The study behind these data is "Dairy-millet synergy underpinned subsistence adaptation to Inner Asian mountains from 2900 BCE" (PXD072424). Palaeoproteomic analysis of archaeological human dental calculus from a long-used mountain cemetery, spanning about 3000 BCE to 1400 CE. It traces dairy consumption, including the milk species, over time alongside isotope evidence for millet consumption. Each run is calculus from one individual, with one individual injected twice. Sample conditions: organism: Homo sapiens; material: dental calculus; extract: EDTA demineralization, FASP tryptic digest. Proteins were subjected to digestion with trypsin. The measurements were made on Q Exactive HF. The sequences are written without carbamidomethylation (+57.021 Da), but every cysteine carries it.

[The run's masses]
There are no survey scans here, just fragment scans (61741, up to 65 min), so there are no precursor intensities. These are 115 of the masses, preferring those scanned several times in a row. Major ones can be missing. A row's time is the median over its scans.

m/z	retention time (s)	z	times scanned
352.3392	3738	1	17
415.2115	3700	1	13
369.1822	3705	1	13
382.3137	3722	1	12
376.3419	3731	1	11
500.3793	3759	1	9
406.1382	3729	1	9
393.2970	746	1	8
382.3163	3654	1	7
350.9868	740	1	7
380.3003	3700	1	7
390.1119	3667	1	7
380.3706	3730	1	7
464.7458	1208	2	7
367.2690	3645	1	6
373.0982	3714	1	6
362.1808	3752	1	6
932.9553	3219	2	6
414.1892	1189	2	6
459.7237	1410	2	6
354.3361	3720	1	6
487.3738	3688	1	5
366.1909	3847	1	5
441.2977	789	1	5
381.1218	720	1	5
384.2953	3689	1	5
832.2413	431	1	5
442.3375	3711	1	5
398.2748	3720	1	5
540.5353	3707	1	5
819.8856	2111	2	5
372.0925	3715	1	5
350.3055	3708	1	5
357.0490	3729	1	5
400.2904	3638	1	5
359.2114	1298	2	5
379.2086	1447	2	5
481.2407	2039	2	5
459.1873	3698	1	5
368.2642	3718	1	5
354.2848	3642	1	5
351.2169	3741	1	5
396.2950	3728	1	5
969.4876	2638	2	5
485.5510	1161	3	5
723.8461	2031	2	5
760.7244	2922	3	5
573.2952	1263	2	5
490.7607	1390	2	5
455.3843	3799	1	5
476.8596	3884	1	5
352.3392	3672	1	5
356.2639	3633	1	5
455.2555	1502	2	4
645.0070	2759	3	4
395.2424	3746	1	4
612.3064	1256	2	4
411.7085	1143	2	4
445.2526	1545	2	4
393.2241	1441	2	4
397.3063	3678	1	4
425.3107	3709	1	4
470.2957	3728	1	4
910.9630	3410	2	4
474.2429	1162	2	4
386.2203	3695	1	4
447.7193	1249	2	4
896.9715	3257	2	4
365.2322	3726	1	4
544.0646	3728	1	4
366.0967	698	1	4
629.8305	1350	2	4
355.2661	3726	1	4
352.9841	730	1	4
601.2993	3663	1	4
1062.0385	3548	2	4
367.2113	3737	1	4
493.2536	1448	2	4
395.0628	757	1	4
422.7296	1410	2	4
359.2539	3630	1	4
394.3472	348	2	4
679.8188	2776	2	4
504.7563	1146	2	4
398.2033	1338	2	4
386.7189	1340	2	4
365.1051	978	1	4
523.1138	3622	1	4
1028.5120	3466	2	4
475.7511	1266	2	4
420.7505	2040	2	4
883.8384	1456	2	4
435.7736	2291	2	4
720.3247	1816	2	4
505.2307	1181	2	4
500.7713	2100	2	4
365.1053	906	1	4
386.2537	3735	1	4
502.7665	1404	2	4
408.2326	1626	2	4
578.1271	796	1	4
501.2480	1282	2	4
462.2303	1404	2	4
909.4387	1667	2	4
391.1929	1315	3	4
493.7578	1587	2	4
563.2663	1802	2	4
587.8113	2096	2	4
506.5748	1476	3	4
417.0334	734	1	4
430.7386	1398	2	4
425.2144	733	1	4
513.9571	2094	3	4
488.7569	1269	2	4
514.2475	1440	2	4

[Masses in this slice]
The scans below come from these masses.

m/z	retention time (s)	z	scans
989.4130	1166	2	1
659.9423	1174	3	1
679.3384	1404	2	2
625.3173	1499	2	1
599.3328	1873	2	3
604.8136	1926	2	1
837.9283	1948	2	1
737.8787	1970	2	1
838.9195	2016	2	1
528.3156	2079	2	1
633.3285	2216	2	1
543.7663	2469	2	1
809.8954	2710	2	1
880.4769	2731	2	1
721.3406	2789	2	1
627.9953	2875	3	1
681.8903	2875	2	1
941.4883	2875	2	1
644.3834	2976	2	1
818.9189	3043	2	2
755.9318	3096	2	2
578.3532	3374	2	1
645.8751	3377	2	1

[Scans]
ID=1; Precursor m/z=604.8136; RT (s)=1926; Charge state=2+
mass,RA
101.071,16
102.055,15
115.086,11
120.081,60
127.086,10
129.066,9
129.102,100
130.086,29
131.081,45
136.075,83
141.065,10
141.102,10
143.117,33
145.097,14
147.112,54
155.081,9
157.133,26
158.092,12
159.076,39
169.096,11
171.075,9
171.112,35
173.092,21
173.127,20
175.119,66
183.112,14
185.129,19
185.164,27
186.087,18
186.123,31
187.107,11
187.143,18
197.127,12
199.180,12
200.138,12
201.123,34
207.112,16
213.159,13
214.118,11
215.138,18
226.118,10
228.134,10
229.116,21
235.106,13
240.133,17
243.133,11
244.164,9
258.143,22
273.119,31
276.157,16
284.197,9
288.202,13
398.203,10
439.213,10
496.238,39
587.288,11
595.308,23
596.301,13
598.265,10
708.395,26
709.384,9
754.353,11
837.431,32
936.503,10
Matched peaks:
129.102	y(1)-H2O
136.075	immonium Y
147.112	y(1)
131.081	a(2)
159.076	b(2)
496.238	y(4)
837.431	y(7)
273.119	b(3)
130.086	y(1)-NH3
708.395	y(6)
595.308	y(5)
258.143	y(2)-H2O
276.157	y(2)
102.055	immonium E
596.301	prec-NH3++
141.065	b(2)-H2O
439.213	y(3)
936.503	y(8)
Top hit: SANVELVGYEK
Reliability: confident, 99%

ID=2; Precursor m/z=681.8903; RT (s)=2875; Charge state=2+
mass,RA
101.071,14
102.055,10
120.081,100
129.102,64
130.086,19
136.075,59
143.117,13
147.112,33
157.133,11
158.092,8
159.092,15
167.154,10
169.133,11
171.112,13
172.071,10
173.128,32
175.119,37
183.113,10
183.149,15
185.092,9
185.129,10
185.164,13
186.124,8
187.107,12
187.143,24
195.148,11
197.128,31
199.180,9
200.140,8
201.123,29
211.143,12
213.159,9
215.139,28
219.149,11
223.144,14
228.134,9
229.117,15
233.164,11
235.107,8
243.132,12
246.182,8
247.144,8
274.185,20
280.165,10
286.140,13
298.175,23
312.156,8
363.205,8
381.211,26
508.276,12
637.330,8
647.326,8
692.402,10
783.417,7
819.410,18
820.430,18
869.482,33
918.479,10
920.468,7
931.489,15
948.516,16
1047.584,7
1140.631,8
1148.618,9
Matched peaks:
120.081	immonium F
129.102	y(1)-H2O
147.112	y(1)
197.128	b(2)-H2O
215.139	b(2)
187.143	a(2)
298.175	b(3)-H2O
130.086	y(1)-NH3
948.516	y(8)
931.489	y(8)-NH3
101.071	immonium Q
508.276	y(4)
692.402	y(6)
1148.618	y(10)
246.182	y(2)
1047.584	y(9)
Top hit: ITTVQQAIDFVK
Reliability: confident, 99%

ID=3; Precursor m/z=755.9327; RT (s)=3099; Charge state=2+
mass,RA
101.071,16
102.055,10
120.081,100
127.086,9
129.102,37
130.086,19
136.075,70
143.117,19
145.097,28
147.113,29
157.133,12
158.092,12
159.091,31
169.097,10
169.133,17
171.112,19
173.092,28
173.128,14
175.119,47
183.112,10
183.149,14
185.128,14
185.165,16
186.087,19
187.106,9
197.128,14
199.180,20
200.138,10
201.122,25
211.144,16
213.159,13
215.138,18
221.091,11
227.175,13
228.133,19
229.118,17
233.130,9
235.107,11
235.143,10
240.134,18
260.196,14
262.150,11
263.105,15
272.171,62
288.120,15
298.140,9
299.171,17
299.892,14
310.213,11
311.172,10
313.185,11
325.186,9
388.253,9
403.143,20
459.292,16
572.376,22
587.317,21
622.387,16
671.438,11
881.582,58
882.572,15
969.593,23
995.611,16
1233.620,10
Matched peaks:
881.582	y(8)
129.102	y(1)-H2O
147.113	y(1)
145.097	a(2)
173.092	b(2)
572.376	y(5)
403.143	b(4)
130.086	y(1)-NH3
995.611	y(9)
459.292	y(4)
622.387	int. PLVLAQ
101.071	immonium Q
288.120	b(3)
260.196	y(2)
671.438	y(6)
310.213	int. PLV
313.185	int. LAQ
325.186	int. LNP
388.253	y(3)
Top hit: TADDLNPLVLAQIK
Reliability: confident, 99%

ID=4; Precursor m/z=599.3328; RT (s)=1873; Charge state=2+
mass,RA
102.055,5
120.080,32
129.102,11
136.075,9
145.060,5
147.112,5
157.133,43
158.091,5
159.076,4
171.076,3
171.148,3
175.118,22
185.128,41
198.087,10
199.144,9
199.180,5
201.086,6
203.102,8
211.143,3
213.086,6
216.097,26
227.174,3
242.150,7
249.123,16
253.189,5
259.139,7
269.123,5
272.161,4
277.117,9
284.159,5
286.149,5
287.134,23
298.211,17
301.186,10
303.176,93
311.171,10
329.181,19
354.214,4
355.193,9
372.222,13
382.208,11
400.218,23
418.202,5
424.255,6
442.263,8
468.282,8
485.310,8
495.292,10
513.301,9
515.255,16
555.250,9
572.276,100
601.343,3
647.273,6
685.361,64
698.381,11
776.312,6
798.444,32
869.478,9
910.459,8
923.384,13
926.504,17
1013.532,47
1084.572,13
Matched peaks:
572.276	y(5)
303.176	y(2)
685.361	y(6)
1013.532	y(10)
157.133	a(2)
185.128	b(2)
798.444	y(7)
216.097	int. ASG
400.218	b(5)
287.134	int. ASGA
175.118	y(1)
329.181	b(4)
298.211	int. ALL
926.504	y(9)
515.255	y(4)
372.222	a(5)
1084.572	y(11)
382.208	b(5)-H2O
301.186	a(4)
311.171	b(4)-H2O
495.292	b(6)-H2O
198.087	int. ASG-H2O
869.478	y(8)
513.301	b(6)
555.250	y(5)-NH3
485.310	a(6)
242.150	int. GAL
213.086	int. PD
286.149	y(2)-NH3
145.060	int. SG
199.180	int. LL-CO
418.202	y(3)
158.091	y(1)-NH3
159.076	int. AS
272.161	b(3)
227.174	int. LL
Top hit: IASGALLGPDQR
Reliability: confident, 99%

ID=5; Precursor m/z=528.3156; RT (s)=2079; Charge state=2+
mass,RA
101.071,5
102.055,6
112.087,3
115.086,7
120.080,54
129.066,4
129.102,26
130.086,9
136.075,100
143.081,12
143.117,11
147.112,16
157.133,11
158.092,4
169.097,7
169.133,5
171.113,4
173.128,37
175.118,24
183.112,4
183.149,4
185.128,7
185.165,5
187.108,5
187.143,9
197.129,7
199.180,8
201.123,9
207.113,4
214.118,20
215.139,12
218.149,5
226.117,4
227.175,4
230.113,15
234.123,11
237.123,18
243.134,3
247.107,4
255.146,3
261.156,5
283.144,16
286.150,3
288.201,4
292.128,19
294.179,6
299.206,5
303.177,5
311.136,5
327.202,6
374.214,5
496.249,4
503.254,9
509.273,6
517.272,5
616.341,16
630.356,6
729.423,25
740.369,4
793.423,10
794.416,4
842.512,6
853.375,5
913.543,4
Matched peaks:
729.423	y(6)
175.118	y(1)
214.118	b(3)
616.341	y(5)
143.081	b(2)
503.254	y(4)
115.086	a(2)
102.055	immonium E
842.512	y(7)
327.202	b(4)
299.206	a(4)
101.071	immonium Q
303.177	y(2)
374.214	y(3)
158.092	y(1)-NH3
913.543	y(8)
286.150	y(2)-NH3
112.087	immonium R-NH3
Top hit: AAAILLEAQR
Reliability: confident, 99%

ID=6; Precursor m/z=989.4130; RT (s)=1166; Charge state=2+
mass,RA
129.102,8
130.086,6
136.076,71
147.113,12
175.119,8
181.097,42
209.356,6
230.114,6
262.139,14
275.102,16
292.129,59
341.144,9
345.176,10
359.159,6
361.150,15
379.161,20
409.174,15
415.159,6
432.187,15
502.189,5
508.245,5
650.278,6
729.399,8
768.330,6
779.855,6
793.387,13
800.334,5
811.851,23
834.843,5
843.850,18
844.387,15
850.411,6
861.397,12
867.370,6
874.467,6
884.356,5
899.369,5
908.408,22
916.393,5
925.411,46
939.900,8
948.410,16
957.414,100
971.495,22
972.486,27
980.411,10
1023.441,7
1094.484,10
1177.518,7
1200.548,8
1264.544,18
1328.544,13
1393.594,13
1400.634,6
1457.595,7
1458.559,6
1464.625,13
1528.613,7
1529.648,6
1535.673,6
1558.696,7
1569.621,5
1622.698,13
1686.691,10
Matched peaks:
957.414	prec-CH4SO++
136.076	immonium Y
292.129	b(2)
811.851	y(15)-CH4SO++
908.408	y(7)
379.161	b(3)
1264.544	y(11)-CH4SO
843.850	y(15)++
275.102	b(2)-NH3
361.150	b(3)-H2O
432.187	b(4)-H2O
409.174	y(3)
262.139	y(2)
1622.698	y(15)-CH4SO
1328.544	y(11)
793.387	y(6)
1464.625	y(13)-CH4SO
1393.594	y(12)-CH4SO
147.113	y(1)
345.176	y(3)-CH4SO
1094.484	y(9)
1686.691	y(15)
980.411	prec-H2O++
129.102	y(1)-H2O
1023.441	y(8)
1177.518	y(10)-CH4SO
1528.613	y(13)
1457.595	y(12)
768.330	y(14)-CH4SO++
130.086	y(1)-NH3
230.114	int. SAA
650.278	b(6)
508.245	y(4)
899.369	y(16)-NH3++
834.843	y(15)-H2O++
800.334	y(14)++
Top hit: YQSAAESM[Oxidation]ADDREVM[Oxidation]DK
Reliability: confident, 99%

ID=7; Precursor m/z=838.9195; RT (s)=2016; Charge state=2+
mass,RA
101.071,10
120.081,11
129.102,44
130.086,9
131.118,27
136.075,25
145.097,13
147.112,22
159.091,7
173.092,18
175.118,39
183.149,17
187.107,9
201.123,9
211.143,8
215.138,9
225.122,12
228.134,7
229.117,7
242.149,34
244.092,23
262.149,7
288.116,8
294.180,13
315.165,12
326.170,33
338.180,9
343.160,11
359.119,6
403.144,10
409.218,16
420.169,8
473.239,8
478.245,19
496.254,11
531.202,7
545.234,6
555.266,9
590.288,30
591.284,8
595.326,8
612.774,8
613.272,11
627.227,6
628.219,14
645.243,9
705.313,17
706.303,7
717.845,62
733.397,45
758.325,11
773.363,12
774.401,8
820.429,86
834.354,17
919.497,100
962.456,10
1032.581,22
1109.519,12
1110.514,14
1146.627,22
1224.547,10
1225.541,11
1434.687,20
Matched peaks:
717.845	y(12)++
175.118	y(1)
242.149	b(2)
326.170	int. PLD
1434.687	y(12)
705.313	y(6)
834.354	y(7)
1110.514	y(9) isotope
225.122	b(2)-NH3
1109.519	y(9)
773.363	y(13)-NH3++
1225.541	y(10) isotope
613.272	y(10)++ isotope
120.081	immonium F
962.456	y(8)
101.071	immonium Q
1224.547	y(10)
555.266	y(9)++
612.774	y(10)++
473.239	int. PLDF
591.284	y(5)
262.149	y(2)
Top hit: LQPLDFKENAEQ[Deamidated]SR selected as M+1
Reliability: fairly confident, 90%

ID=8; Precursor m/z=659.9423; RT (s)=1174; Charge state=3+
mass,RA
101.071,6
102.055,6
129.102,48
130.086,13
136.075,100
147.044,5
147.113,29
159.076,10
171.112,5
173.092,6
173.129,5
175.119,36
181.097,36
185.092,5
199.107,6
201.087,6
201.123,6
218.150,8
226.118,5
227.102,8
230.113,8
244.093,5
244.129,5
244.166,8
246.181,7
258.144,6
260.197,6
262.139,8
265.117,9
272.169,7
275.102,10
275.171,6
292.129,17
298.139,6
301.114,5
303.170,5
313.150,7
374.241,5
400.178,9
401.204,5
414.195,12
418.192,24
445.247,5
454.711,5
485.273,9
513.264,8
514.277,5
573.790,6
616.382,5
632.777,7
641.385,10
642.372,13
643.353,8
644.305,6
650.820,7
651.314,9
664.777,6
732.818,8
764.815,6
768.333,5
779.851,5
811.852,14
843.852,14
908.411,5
Same neutral mass as scan 6, at another charge and at about the same time. Shared peaks include that scan's b(2), y(1), y(2), y(7) and y(15)++.
Matched peaks:
136.075	immonium Y
129.102	y(1)-H2O
147.113	y(1)
292.129	b(2)
811.852	y(15)-CH4SO++
843.852	y(15)++
130.086	y(1)-NH3
275.102	b(2)-NH3
262.139	y(2)
732.818	y(13)-CH4SO++
230.113	int. SAA
632.777	y(11)-CH4SO++
664.777	y(11)++
101.071	immonium Q
102.055	immonium E
764.815	y(13)++
908.411	y(7)
244.129	y(2)-H2O
454.711	y(7)++
Top hit: YQSAAESM[Oxidation]ADDREVM[Oxidation]DK
Reliability: fairly confident, 90%

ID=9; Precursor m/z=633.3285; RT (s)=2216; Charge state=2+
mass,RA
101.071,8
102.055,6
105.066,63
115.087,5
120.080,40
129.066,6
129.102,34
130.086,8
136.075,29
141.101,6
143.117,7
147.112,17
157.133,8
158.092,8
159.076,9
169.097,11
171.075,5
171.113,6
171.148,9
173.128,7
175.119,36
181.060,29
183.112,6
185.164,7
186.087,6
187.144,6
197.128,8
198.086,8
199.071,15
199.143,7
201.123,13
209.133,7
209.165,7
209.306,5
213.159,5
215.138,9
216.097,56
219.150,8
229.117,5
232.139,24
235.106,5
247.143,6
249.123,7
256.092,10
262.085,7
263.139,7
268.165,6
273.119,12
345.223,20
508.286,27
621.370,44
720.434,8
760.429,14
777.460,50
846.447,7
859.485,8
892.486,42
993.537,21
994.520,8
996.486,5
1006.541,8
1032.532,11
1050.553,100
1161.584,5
Matched peaks:
1050.553	y(10)
216.097	b(2)
777.460	y(7)
621.370	y(5)
892.486	y(8)
175.119	y(1)
136.075	immonium Y
508.286	y(4)
232.139	y(2)
993.537	y(9)
345.223	y(3)
199.071	b(2)-NH3
760.429	y(7)-NH3
273.119	b(3)
256.092	b(3)-NH3
159.076	int. GT
720.434	y(6)
158.092	y(1)-NH3
101.071	immonium Q
198.086	b(2)-H2O
185.164	int. VL-CO
143.117	int. IG-CO
186.087	int. QG
171.113	int. IG
1161.584	y(11)-NH3
213.159	int. VL
Top hit: SQGTDGVLYIGR
Reliability: confident, 99%

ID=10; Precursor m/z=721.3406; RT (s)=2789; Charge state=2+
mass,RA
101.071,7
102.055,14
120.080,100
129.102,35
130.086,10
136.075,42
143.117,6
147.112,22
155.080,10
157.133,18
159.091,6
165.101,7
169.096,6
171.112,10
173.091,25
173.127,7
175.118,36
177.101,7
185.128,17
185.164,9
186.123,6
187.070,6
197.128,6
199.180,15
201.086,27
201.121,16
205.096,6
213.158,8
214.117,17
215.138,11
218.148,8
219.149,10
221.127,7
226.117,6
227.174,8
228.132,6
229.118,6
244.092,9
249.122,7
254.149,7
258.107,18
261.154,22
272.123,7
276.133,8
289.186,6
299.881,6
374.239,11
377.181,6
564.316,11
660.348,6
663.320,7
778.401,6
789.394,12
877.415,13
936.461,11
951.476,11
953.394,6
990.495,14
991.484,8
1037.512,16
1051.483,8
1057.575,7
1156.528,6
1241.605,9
Matched peaks:
120.080	immonium F
129.102	y(1)-H2O
201.086	b(2)
173.091	a(2)
147.112	y(1)
258.107	b(3)
201.121	y(2)-NH3
1037.512	y(9)
102.055	a(1)
789.394	y(7)
936.461	y(8)
130.086	y(1)-NH3
1241.605	y(11)
218.148	y(2)
276.133	int. AGF
272.123	int. EAA
660.348	y(6)
377.181	int. AGFT
289.186	y(3)
Top hit: EAGFTFEELEAAK
Reliability: fairly confident, 90%

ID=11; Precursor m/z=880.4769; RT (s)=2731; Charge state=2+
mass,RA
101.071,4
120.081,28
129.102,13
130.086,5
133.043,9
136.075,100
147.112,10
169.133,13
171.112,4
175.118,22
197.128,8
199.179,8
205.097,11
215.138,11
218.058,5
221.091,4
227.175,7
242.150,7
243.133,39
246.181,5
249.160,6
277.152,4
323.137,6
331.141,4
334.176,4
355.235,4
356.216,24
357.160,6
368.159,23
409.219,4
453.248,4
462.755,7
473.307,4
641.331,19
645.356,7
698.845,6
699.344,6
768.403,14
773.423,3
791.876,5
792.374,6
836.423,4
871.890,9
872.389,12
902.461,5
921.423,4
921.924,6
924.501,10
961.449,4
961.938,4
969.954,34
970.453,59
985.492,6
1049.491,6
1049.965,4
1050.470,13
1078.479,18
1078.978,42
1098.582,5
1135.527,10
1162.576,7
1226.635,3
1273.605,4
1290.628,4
Matched peaks:
243.133	b(2)
356.216	b(3)
129.102	y(1)-H2O
215.138	a(2)
147.112	y(1)
1162.576	y(10)
645.356	y(6)
1049.491	y(9)
985.492	y(9)-CH4SO
902.461	y(8)
130.086	y(1)-NH3
1098.582	y(10)-CH4SO
246.181	y(2)
473.307	y(4)
1290.628	y(11)
101.071	immonium Q
1273.605	y(11)-NH3
1226.635	y(11)-CH4SO
773.423	y(7)
Top hit: LELIQLM[Oxidation]EQGDQVVK selected as M+1
Reliability: confident, 99%

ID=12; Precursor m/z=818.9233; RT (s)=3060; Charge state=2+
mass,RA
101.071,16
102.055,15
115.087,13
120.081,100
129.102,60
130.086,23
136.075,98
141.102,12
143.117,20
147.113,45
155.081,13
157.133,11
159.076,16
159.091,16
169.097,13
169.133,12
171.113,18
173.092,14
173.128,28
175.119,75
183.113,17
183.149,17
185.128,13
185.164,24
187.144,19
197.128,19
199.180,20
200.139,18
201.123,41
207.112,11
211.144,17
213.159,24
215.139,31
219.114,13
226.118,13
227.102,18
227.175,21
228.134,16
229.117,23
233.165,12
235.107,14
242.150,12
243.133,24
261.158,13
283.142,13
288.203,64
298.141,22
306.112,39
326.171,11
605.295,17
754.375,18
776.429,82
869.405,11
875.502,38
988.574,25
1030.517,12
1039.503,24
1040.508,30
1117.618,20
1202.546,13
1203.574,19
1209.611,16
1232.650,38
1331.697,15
Matched peaks:
136.075	immonium Y
776.429	y(6)
175.119	y(1)
288.203	y(2)
306.112	b(3)
1232.650	y(10)
875.502	y(7)
988.574	y(8)
1117.618	y(9)
159.076	b(2)
102.055	immonium E
Top hit: TGM[Oxidation]VDEIVPLYDLR
Reliability: fairly confident, 90%

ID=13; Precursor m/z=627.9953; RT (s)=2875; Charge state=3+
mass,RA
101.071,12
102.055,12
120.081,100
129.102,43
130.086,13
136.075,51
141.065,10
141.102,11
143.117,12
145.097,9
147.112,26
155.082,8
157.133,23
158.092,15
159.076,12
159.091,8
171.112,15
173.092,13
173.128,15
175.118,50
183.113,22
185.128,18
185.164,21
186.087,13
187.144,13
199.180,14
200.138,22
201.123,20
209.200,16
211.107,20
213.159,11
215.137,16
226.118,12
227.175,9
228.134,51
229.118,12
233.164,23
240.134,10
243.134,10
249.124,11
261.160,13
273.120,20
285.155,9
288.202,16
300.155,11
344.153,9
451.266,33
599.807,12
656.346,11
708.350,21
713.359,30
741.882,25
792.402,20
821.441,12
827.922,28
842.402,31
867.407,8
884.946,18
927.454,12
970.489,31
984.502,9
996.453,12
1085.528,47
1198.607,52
Matched peaks:
120.081	immonium F
1198.607	y(9)
136.075	immonium Y
228.134	b(2)
175.118	y(1)
1085.528	y(8)
451.266	y(3)
970.489	y(7)
842.402	y(6)
713.359	y(5)
827.922	y(14)++
741.882	y(12)++
200.138	a(2)
211.107	b(2)-NH3
792.402	y(13)++
201.123	int. LD-CO
884.946	y(15)++
288.202	y(2)
158.092	y(1)-NH3
199.180	int. IL-CO
186.087	int. NA
173.092	int. AT
102.055	immonium E
599.807	y(9)++
229.118	int. LD
656.346	y(10)++
285.155	int. GNI
344.153	int. NATG
145.097	int. AT-CO
227.175	int. IL
155.082	int. AT-H2O
Top hit: INATGNILDKEFDYLR
Reliability: confident, 99%
Probable co-eluting peptide: GTNYLADVFEK, 2+, precursor 628.81. Ions: y(1) 147.112, b(2) 159.076, b(3) 273.120, y(6) 708.350, y(7) 821.441, y(8) 984.502

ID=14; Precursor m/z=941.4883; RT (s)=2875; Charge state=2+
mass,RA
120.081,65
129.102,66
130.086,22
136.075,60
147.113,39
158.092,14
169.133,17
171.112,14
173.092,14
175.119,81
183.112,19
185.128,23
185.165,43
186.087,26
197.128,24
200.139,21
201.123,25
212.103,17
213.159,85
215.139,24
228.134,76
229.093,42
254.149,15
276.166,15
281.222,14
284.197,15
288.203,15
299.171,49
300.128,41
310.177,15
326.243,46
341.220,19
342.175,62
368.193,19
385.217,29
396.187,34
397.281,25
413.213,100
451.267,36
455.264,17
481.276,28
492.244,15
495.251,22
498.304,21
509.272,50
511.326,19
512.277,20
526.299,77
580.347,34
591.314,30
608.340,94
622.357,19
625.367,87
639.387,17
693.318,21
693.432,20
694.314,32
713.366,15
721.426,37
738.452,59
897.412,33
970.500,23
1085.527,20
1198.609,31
Same neutral mass as scan 13, at another charge and at about the same time. Recurring here: that scan's b(2), y(1), y(2), y(3), y(5), y(7), y(8) and y(9).
Matched peaks:
175.119	y(1)
228.134	b(2)
120.081	immonium F
136.075	immonium Y
299.171	b(3)
451.267	y(3)
1198.609	y(9)
970.500	y(7)
200.139	a(2)
512.277	b(10)-NH3++
1085.527	y(8)
341.220	int. NIL
288.203	y(2)
713.366	y(5)
158.092	y(1)-NH3
Top hit: INATGNILDKEFDYLR
Reliability: confident, 99%

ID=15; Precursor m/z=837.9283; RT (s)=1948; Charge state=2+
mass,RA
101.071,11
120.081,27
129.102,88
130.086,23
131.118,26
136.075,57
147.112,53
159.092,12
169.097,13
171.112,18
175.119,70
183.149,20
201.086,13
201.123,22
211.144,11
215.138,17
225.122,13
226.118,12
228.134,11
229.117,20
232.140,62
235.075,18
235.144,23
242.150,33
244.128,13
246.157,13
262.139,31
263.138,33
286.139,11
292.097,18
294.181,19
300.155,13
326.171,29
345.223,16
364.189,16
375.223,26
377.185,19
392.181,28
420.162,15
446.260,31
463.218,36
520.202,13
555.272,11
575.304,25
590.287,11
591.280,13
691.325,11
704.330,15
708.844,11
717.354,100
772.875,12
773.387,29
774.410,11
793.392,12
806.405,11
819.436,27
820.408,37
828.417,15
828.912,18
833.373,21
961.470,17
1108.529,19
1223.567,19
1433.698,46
Matched peaks:
717.354	y(12)++
175.119	y(1)
1433.698	y(12)
242.150	b(2)
326.171	int. PLD
120.081	immonium F
833.373	y(7)
1223.567	y(10)
1108.529	y(9)
828.912	prec-H2O++
961.470	y(8)
704.330	y(6)
225.122	b(2)-NH3
772.875	y(13)-NH3++
101.071	immonium Q
590.287	y(5)
708.844	y(12)-NH3++
Top hit: LQPLDFKENAEQSR
Reliability: confident, 99%

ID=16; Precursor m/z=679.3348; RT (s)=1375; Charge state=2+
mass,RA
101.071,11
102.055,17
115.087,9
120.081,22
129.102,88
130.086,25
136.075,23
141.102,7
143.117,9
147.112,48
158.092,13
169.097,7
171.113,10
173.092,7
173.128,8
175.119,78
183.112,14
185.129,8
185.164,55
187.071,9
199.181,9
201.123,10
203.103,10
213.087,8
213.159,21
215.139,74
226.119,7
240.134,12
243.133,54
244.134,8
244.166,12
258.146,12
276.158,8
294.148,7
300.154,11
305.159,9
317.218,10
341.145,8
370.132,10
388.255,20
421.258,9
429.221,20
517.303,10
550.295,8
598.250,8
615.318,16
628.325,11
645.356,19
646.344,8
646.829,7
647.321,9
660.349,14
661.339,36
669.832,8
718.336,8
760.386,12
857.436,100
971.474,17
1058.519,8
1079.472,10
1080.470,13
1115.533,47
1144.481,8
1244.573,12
Matched peaks:
857.436	y(8)
129.102	y(1)-H2O
215.139	a(2)
243.133	b(2)
147.112	y(1)
1115.533	y(11)
130.086	y(1)-NH3
388.255	y(4)
429.221	y(8)++
645.356	y(6)
971.474	y(9)
102.055	immonium E
760.386	y(7)
1244.573	y(12)
628.325	y(6)-NH3
300.154	b(3)
101.071	immonium Q
317.218	y(3)
517.303	y(5)
171.113	int. GI
187.071	int. EG
143.117	int. GI-CO
341.145	int. PDQ
213.087	int. PD
1058.519	y(10)
598.250	int. PDQEAG
Top hit: IEGSNPDQEAGIK
Reliability: confident, 99%

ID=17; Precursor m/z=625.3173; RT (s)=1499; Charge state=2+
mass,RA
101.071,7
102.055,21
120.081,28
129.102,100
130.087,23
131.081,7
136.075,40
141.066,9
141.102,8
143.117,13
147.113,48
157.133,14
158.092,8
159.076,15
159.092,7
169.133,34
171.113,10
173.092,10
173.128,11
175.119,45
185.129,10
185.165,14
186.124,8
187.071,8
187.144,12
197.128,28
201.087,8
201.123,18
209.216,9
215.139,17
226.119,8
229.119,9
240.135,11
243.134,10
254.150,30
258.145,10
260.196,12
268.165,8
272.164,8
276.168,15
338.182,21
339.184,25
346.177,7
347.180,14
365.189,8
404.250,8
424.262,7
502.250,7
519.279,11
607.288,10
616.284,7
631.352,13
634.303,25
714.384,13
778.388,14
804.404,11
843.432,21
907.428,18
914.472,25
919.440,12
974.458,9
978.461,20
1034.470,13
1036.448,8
Matched peaks:
175.119	y(1)
197.128	b(2)-H2O
634.303	y(5)
102.055	immonium E
215.139	b(2)
187.144	a(2)
804.404	y(7)
158.092	y(1)-NH3
502.250	b(5)
Top hit: TLTEGIRMDGR selected as M+1
Reliability: leaning, 70%
Next best: ALSMNSGNAKEK, doubtful, 5%
The evidence is split between these peptides.

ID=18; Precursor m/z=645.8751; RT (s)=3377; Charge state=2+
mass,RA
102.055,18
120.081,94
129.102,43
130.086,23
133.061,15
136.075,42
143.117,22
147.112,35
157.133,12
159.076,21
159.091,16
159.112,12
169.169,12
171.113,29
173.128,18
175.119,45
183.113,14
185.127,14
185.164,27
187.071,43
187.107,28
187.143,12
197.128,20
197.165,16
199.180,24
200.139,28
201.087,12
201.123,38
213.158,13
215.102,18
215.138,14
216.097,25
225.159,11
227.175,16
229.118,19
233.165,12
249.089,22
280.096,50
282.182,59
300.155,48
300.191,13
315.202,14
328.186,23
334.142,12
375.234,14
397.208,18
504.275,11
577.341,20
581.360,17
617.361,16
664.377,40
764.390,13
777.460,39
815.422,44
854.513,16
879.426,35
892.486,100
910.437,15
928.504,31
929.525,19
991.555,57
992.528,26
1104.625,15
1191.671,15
Matched peaks:
892.486	y(8)
120.081	immonium F
282.182	b(3)-H2O
991.555	y(9)
175.119	y(1)
664.377	y(6)
777.460	y(7)
187.107	b(2)
328.186	int. LVD
577.341	y(5)
1191.671	y(11)
300.191	b(3)
159.112	a(2)
Top hit: VSLVDLSFIAAR
Reliability: confident, 99%

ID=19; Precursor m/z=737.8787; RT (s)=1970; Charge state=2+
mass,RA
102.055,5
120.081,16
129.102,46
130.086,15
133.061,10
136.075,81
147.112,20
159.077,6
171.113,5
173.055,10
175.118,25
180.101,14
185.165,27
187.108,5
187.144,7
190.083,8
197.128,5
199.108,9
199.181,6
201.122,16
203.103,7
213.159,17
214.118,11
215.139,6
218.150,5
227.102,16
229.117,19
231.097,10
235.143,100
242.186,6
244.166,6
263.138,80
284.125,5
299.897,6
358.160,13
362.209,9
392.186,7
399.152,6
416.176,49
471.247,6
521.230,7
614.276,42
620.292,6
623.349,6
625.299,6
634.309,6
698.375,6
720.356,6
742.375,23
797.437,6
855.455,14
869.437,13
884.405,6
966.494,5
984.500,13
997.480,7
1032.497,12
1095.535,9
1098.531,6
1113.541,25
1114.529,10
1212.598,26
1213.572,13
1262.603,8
Matched peaks:
235.143	a(2)
136.075	immonium Y
263.138	b(2)
416.176	y(4)
614.276	y(6)
1212.598	y(11)
1113.541	y(10)
742.375	y(7)
229.117	int. VE
227.102	int. PE
201.122	int. VE-CO
855.455	y(8)
358.160	int. VEE
984.500	y(9)
133.061	y(1)
173.055	y(2)-NH3
199.108	int. PT
1095.535	y(10)-H2O
362.209	b(3)
190.083	y(2)
399.152	y(4)-NH3
471.247	b(8)-NH3++
620.292	b(5)
242.186	int. LK
171.113	int. PT-CO
102.055	immonium E
966.494	y(9)-H2O
284.125	int. PEG
Top hit: VYVEELKPTPEGN
Reliability: confident, 99%

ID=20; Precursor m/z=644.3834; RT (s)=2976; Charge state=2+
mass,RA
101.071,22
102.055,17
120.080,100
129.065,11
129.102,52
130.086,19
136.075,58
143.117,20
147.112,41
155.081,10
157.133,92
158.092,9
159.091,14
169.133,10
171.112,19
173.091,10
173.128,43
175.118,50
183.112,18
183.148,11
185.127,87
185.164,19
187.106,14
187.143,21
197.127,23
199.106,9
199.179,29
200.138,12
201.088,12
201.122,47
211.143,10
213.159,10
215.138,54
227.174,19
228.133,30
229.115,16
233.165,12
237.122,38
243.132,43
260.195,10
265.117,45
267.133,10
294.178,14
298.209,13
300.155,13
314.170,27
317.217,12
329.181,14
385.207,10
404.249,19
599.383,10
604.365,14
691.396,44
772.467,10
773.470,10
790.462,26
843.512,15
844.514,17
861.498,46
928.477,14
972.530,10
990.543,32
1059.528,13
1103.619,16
Matched peaks:
157.133	a(2)
185.127	b(2)
129.102	y(1)-H2O
861.498	y(9)
691.396	y(7)
147.112	y(1)
990.543	y(10)
314.170	int. LEA
790.462	y(8)
404.249	y(4)
130.086	y(1)-NH3
102.055	immonium E
1103.619	y(11)
604.365	y(6)
298.209	b(3)
300.155	int. EAV
317.217	y(3)
260.195	y(2)
972.530	y(10)-H2O
Top hit: AILEAVSSLSGLK
Reliability: confident, 99%

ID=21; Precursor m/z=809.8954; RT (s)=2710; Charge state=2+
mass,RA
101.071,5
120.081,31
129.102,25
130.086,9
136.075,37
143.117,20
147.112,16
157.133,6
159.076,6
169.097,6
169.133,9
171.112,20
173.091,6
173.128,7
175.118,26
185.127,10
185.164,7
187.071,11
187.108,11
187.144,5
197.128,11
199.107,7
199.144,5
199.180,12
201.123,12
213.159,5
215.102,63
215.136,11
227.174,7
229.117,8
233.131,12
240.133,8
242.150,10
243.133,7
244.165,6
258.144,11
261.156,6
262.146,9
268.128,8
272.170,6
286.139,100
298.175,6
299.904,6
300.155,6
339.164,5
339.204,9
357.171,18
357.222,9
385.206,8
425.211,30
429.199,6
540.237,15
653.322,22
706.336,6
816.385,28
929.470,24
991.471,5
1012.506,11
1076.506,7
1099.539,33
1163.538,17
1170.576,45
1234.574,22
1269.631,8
Matched peaks:
286.139	b(3)
215.102	b(2)
1170.576	y(10)-CH4SO
136.075	immonium Y
1099.539	y(9)-CH4SO
425.211	y(3)
816.385	y(6)
175.118	y(1)
929.470	y(7)
653.322	y(5)
1234.574	y(10)
171.112	int. AV
143.117	int. AV-CO
1163.538	y(9)
540.237	y(4)
201.123	int. LD-CO
258.144	a(3)
187.071	int. DA
187.108	a(2)
1012.506	y(8)-CH4SO
242.150	int. AVA
262.146	y(2)
268.128	b(3)-H2O
385.206	b(4)
229.117	int. LD
1076.506	y(8)
159.076	int. AS
Top hit: VDAVASM[Oxidation]LYLDYSR
Reliability: confident, 99%

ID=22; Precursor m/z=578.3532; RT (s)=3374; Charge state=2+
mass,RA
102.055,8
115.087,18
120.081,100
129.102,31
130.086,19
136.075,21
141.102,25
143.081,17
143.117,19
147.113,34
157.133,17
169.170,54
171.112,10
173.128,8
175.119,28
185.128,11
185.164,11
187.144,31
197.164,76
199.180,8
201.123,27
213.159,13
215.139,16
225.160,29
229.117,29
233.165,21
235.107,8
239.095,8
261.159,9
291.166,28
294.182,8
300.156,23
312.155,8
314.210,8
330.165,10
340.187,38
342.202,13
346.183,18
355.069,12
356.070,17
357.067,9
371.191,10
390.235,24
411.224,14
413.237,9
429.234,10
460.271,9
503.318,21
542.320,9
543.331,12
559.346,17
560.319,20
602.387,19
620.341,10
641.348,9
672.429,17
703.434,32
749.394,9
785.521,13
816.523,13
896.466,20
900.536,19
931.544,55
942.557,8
Matched peaks:
147.113	y(1)
129.102	y(1)-H2O
130.086	y(1)-NH3
900.536	y(8)
115.087	a(2)
559.346	y(5)
672.429	y(6)
143.081	b(2)
785.521	y(7)
371.191	b(4)
542.320	y(5)-NH3
460.271	y(4)
102.055	immonium E
314.210	y(3)-NH3
Top hit: AALDLIVEAIK
Reliability: fairly confident, 90%

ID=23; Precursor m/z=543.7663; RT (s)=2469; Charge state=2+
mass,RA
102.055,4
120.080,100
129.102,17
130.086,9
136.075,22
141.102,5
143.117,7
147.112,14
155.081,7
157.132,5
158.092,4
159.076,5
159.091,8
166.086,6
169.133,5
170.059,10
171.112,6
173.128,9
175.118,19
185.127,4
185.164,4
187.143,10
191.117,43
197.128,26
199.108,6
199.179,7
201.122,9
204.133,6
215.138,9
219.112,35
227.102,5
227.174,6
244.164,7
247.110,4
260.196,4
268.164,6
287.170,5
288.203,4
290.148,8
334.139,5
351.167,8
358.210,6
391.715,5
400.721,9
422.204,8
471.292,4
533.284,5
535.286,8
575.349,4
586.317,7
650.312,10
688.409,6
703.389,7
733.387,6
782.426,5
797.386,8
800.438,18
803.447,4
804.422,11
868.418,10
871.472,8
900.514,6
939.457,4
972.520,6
Matched peaks:
120.080	immonium F
191.117	a(2)
219.112	b(2)
129.102	y(1)-H2O
147.112	y(1)
804.422	y(8)-CH4SO
650.312	y(6)
868.418	y(8)
130.086	y(1)-NH3
351.167	y(3)
422.204	y(4)
290.148	b(3)
535.286	y(5)
797.386	y(7)
586.317	y(6)-CH4SO
733.387	y(7)-CH4SO
204.133	y(2)
287.170	y(3)-CH4SO
157.132	int. IA-CO
334.139	y(3)-NH3
185.127	int. IA
471.292	y(5)-CH4SO
939.457	y(9)
Top hit: FAAFDIAM[Oxidation]GK
Reliability: confident, 99%

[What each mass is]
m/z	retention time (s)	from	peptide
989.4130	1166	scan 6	YQSAAESM[Oxidation]ADDREVM[Oxidation]DK
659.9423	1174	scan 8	YQSAAESM[Oxidation]ADDREVM[Oxidation]DK
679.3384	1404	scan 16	IEGSNPDQEAGIK
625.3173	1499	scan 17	TLTEGIRMDGR selected as M+1 (uncertain)
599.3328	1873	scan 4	IASGALLGPDQR
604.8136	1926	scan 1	SANVELVGYEK
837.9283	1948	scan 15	LQPLDFKENAEQSR
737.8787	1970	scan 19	VYVEELKPTPEGN
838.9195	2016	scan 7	LQPLDFKENAEQ[Deamidated]SR selected as M+1
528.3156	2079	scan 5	AAAILLEAQR
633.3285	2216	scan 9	SQGTDGVLYIGR
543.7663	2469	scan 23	FAAFDIAM[Oxidation]GK
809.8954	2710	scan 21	VDAVASM[Oxidation]LYLDYSR
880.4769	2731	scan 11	LELIQLM[Oxidation]EQGDQVVK selected as M+1
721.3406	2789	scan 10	EAGFTFEELEAAK
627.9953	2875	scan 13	INATGNILDKEFDYLR
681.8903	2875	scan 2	ITTVQQAIDFVK
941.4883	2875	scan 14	INATGNILDKEFDYLR
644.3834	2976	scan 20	AILEAVSSLSGLK
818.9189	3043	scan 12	TGM[Oxidation]VDEIVPLYDLR
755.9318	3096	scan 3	TADDLNPLVLAQIK
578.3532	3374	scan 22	AALDLIVEAIK
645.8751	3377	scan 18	VSLVDLSFIAAR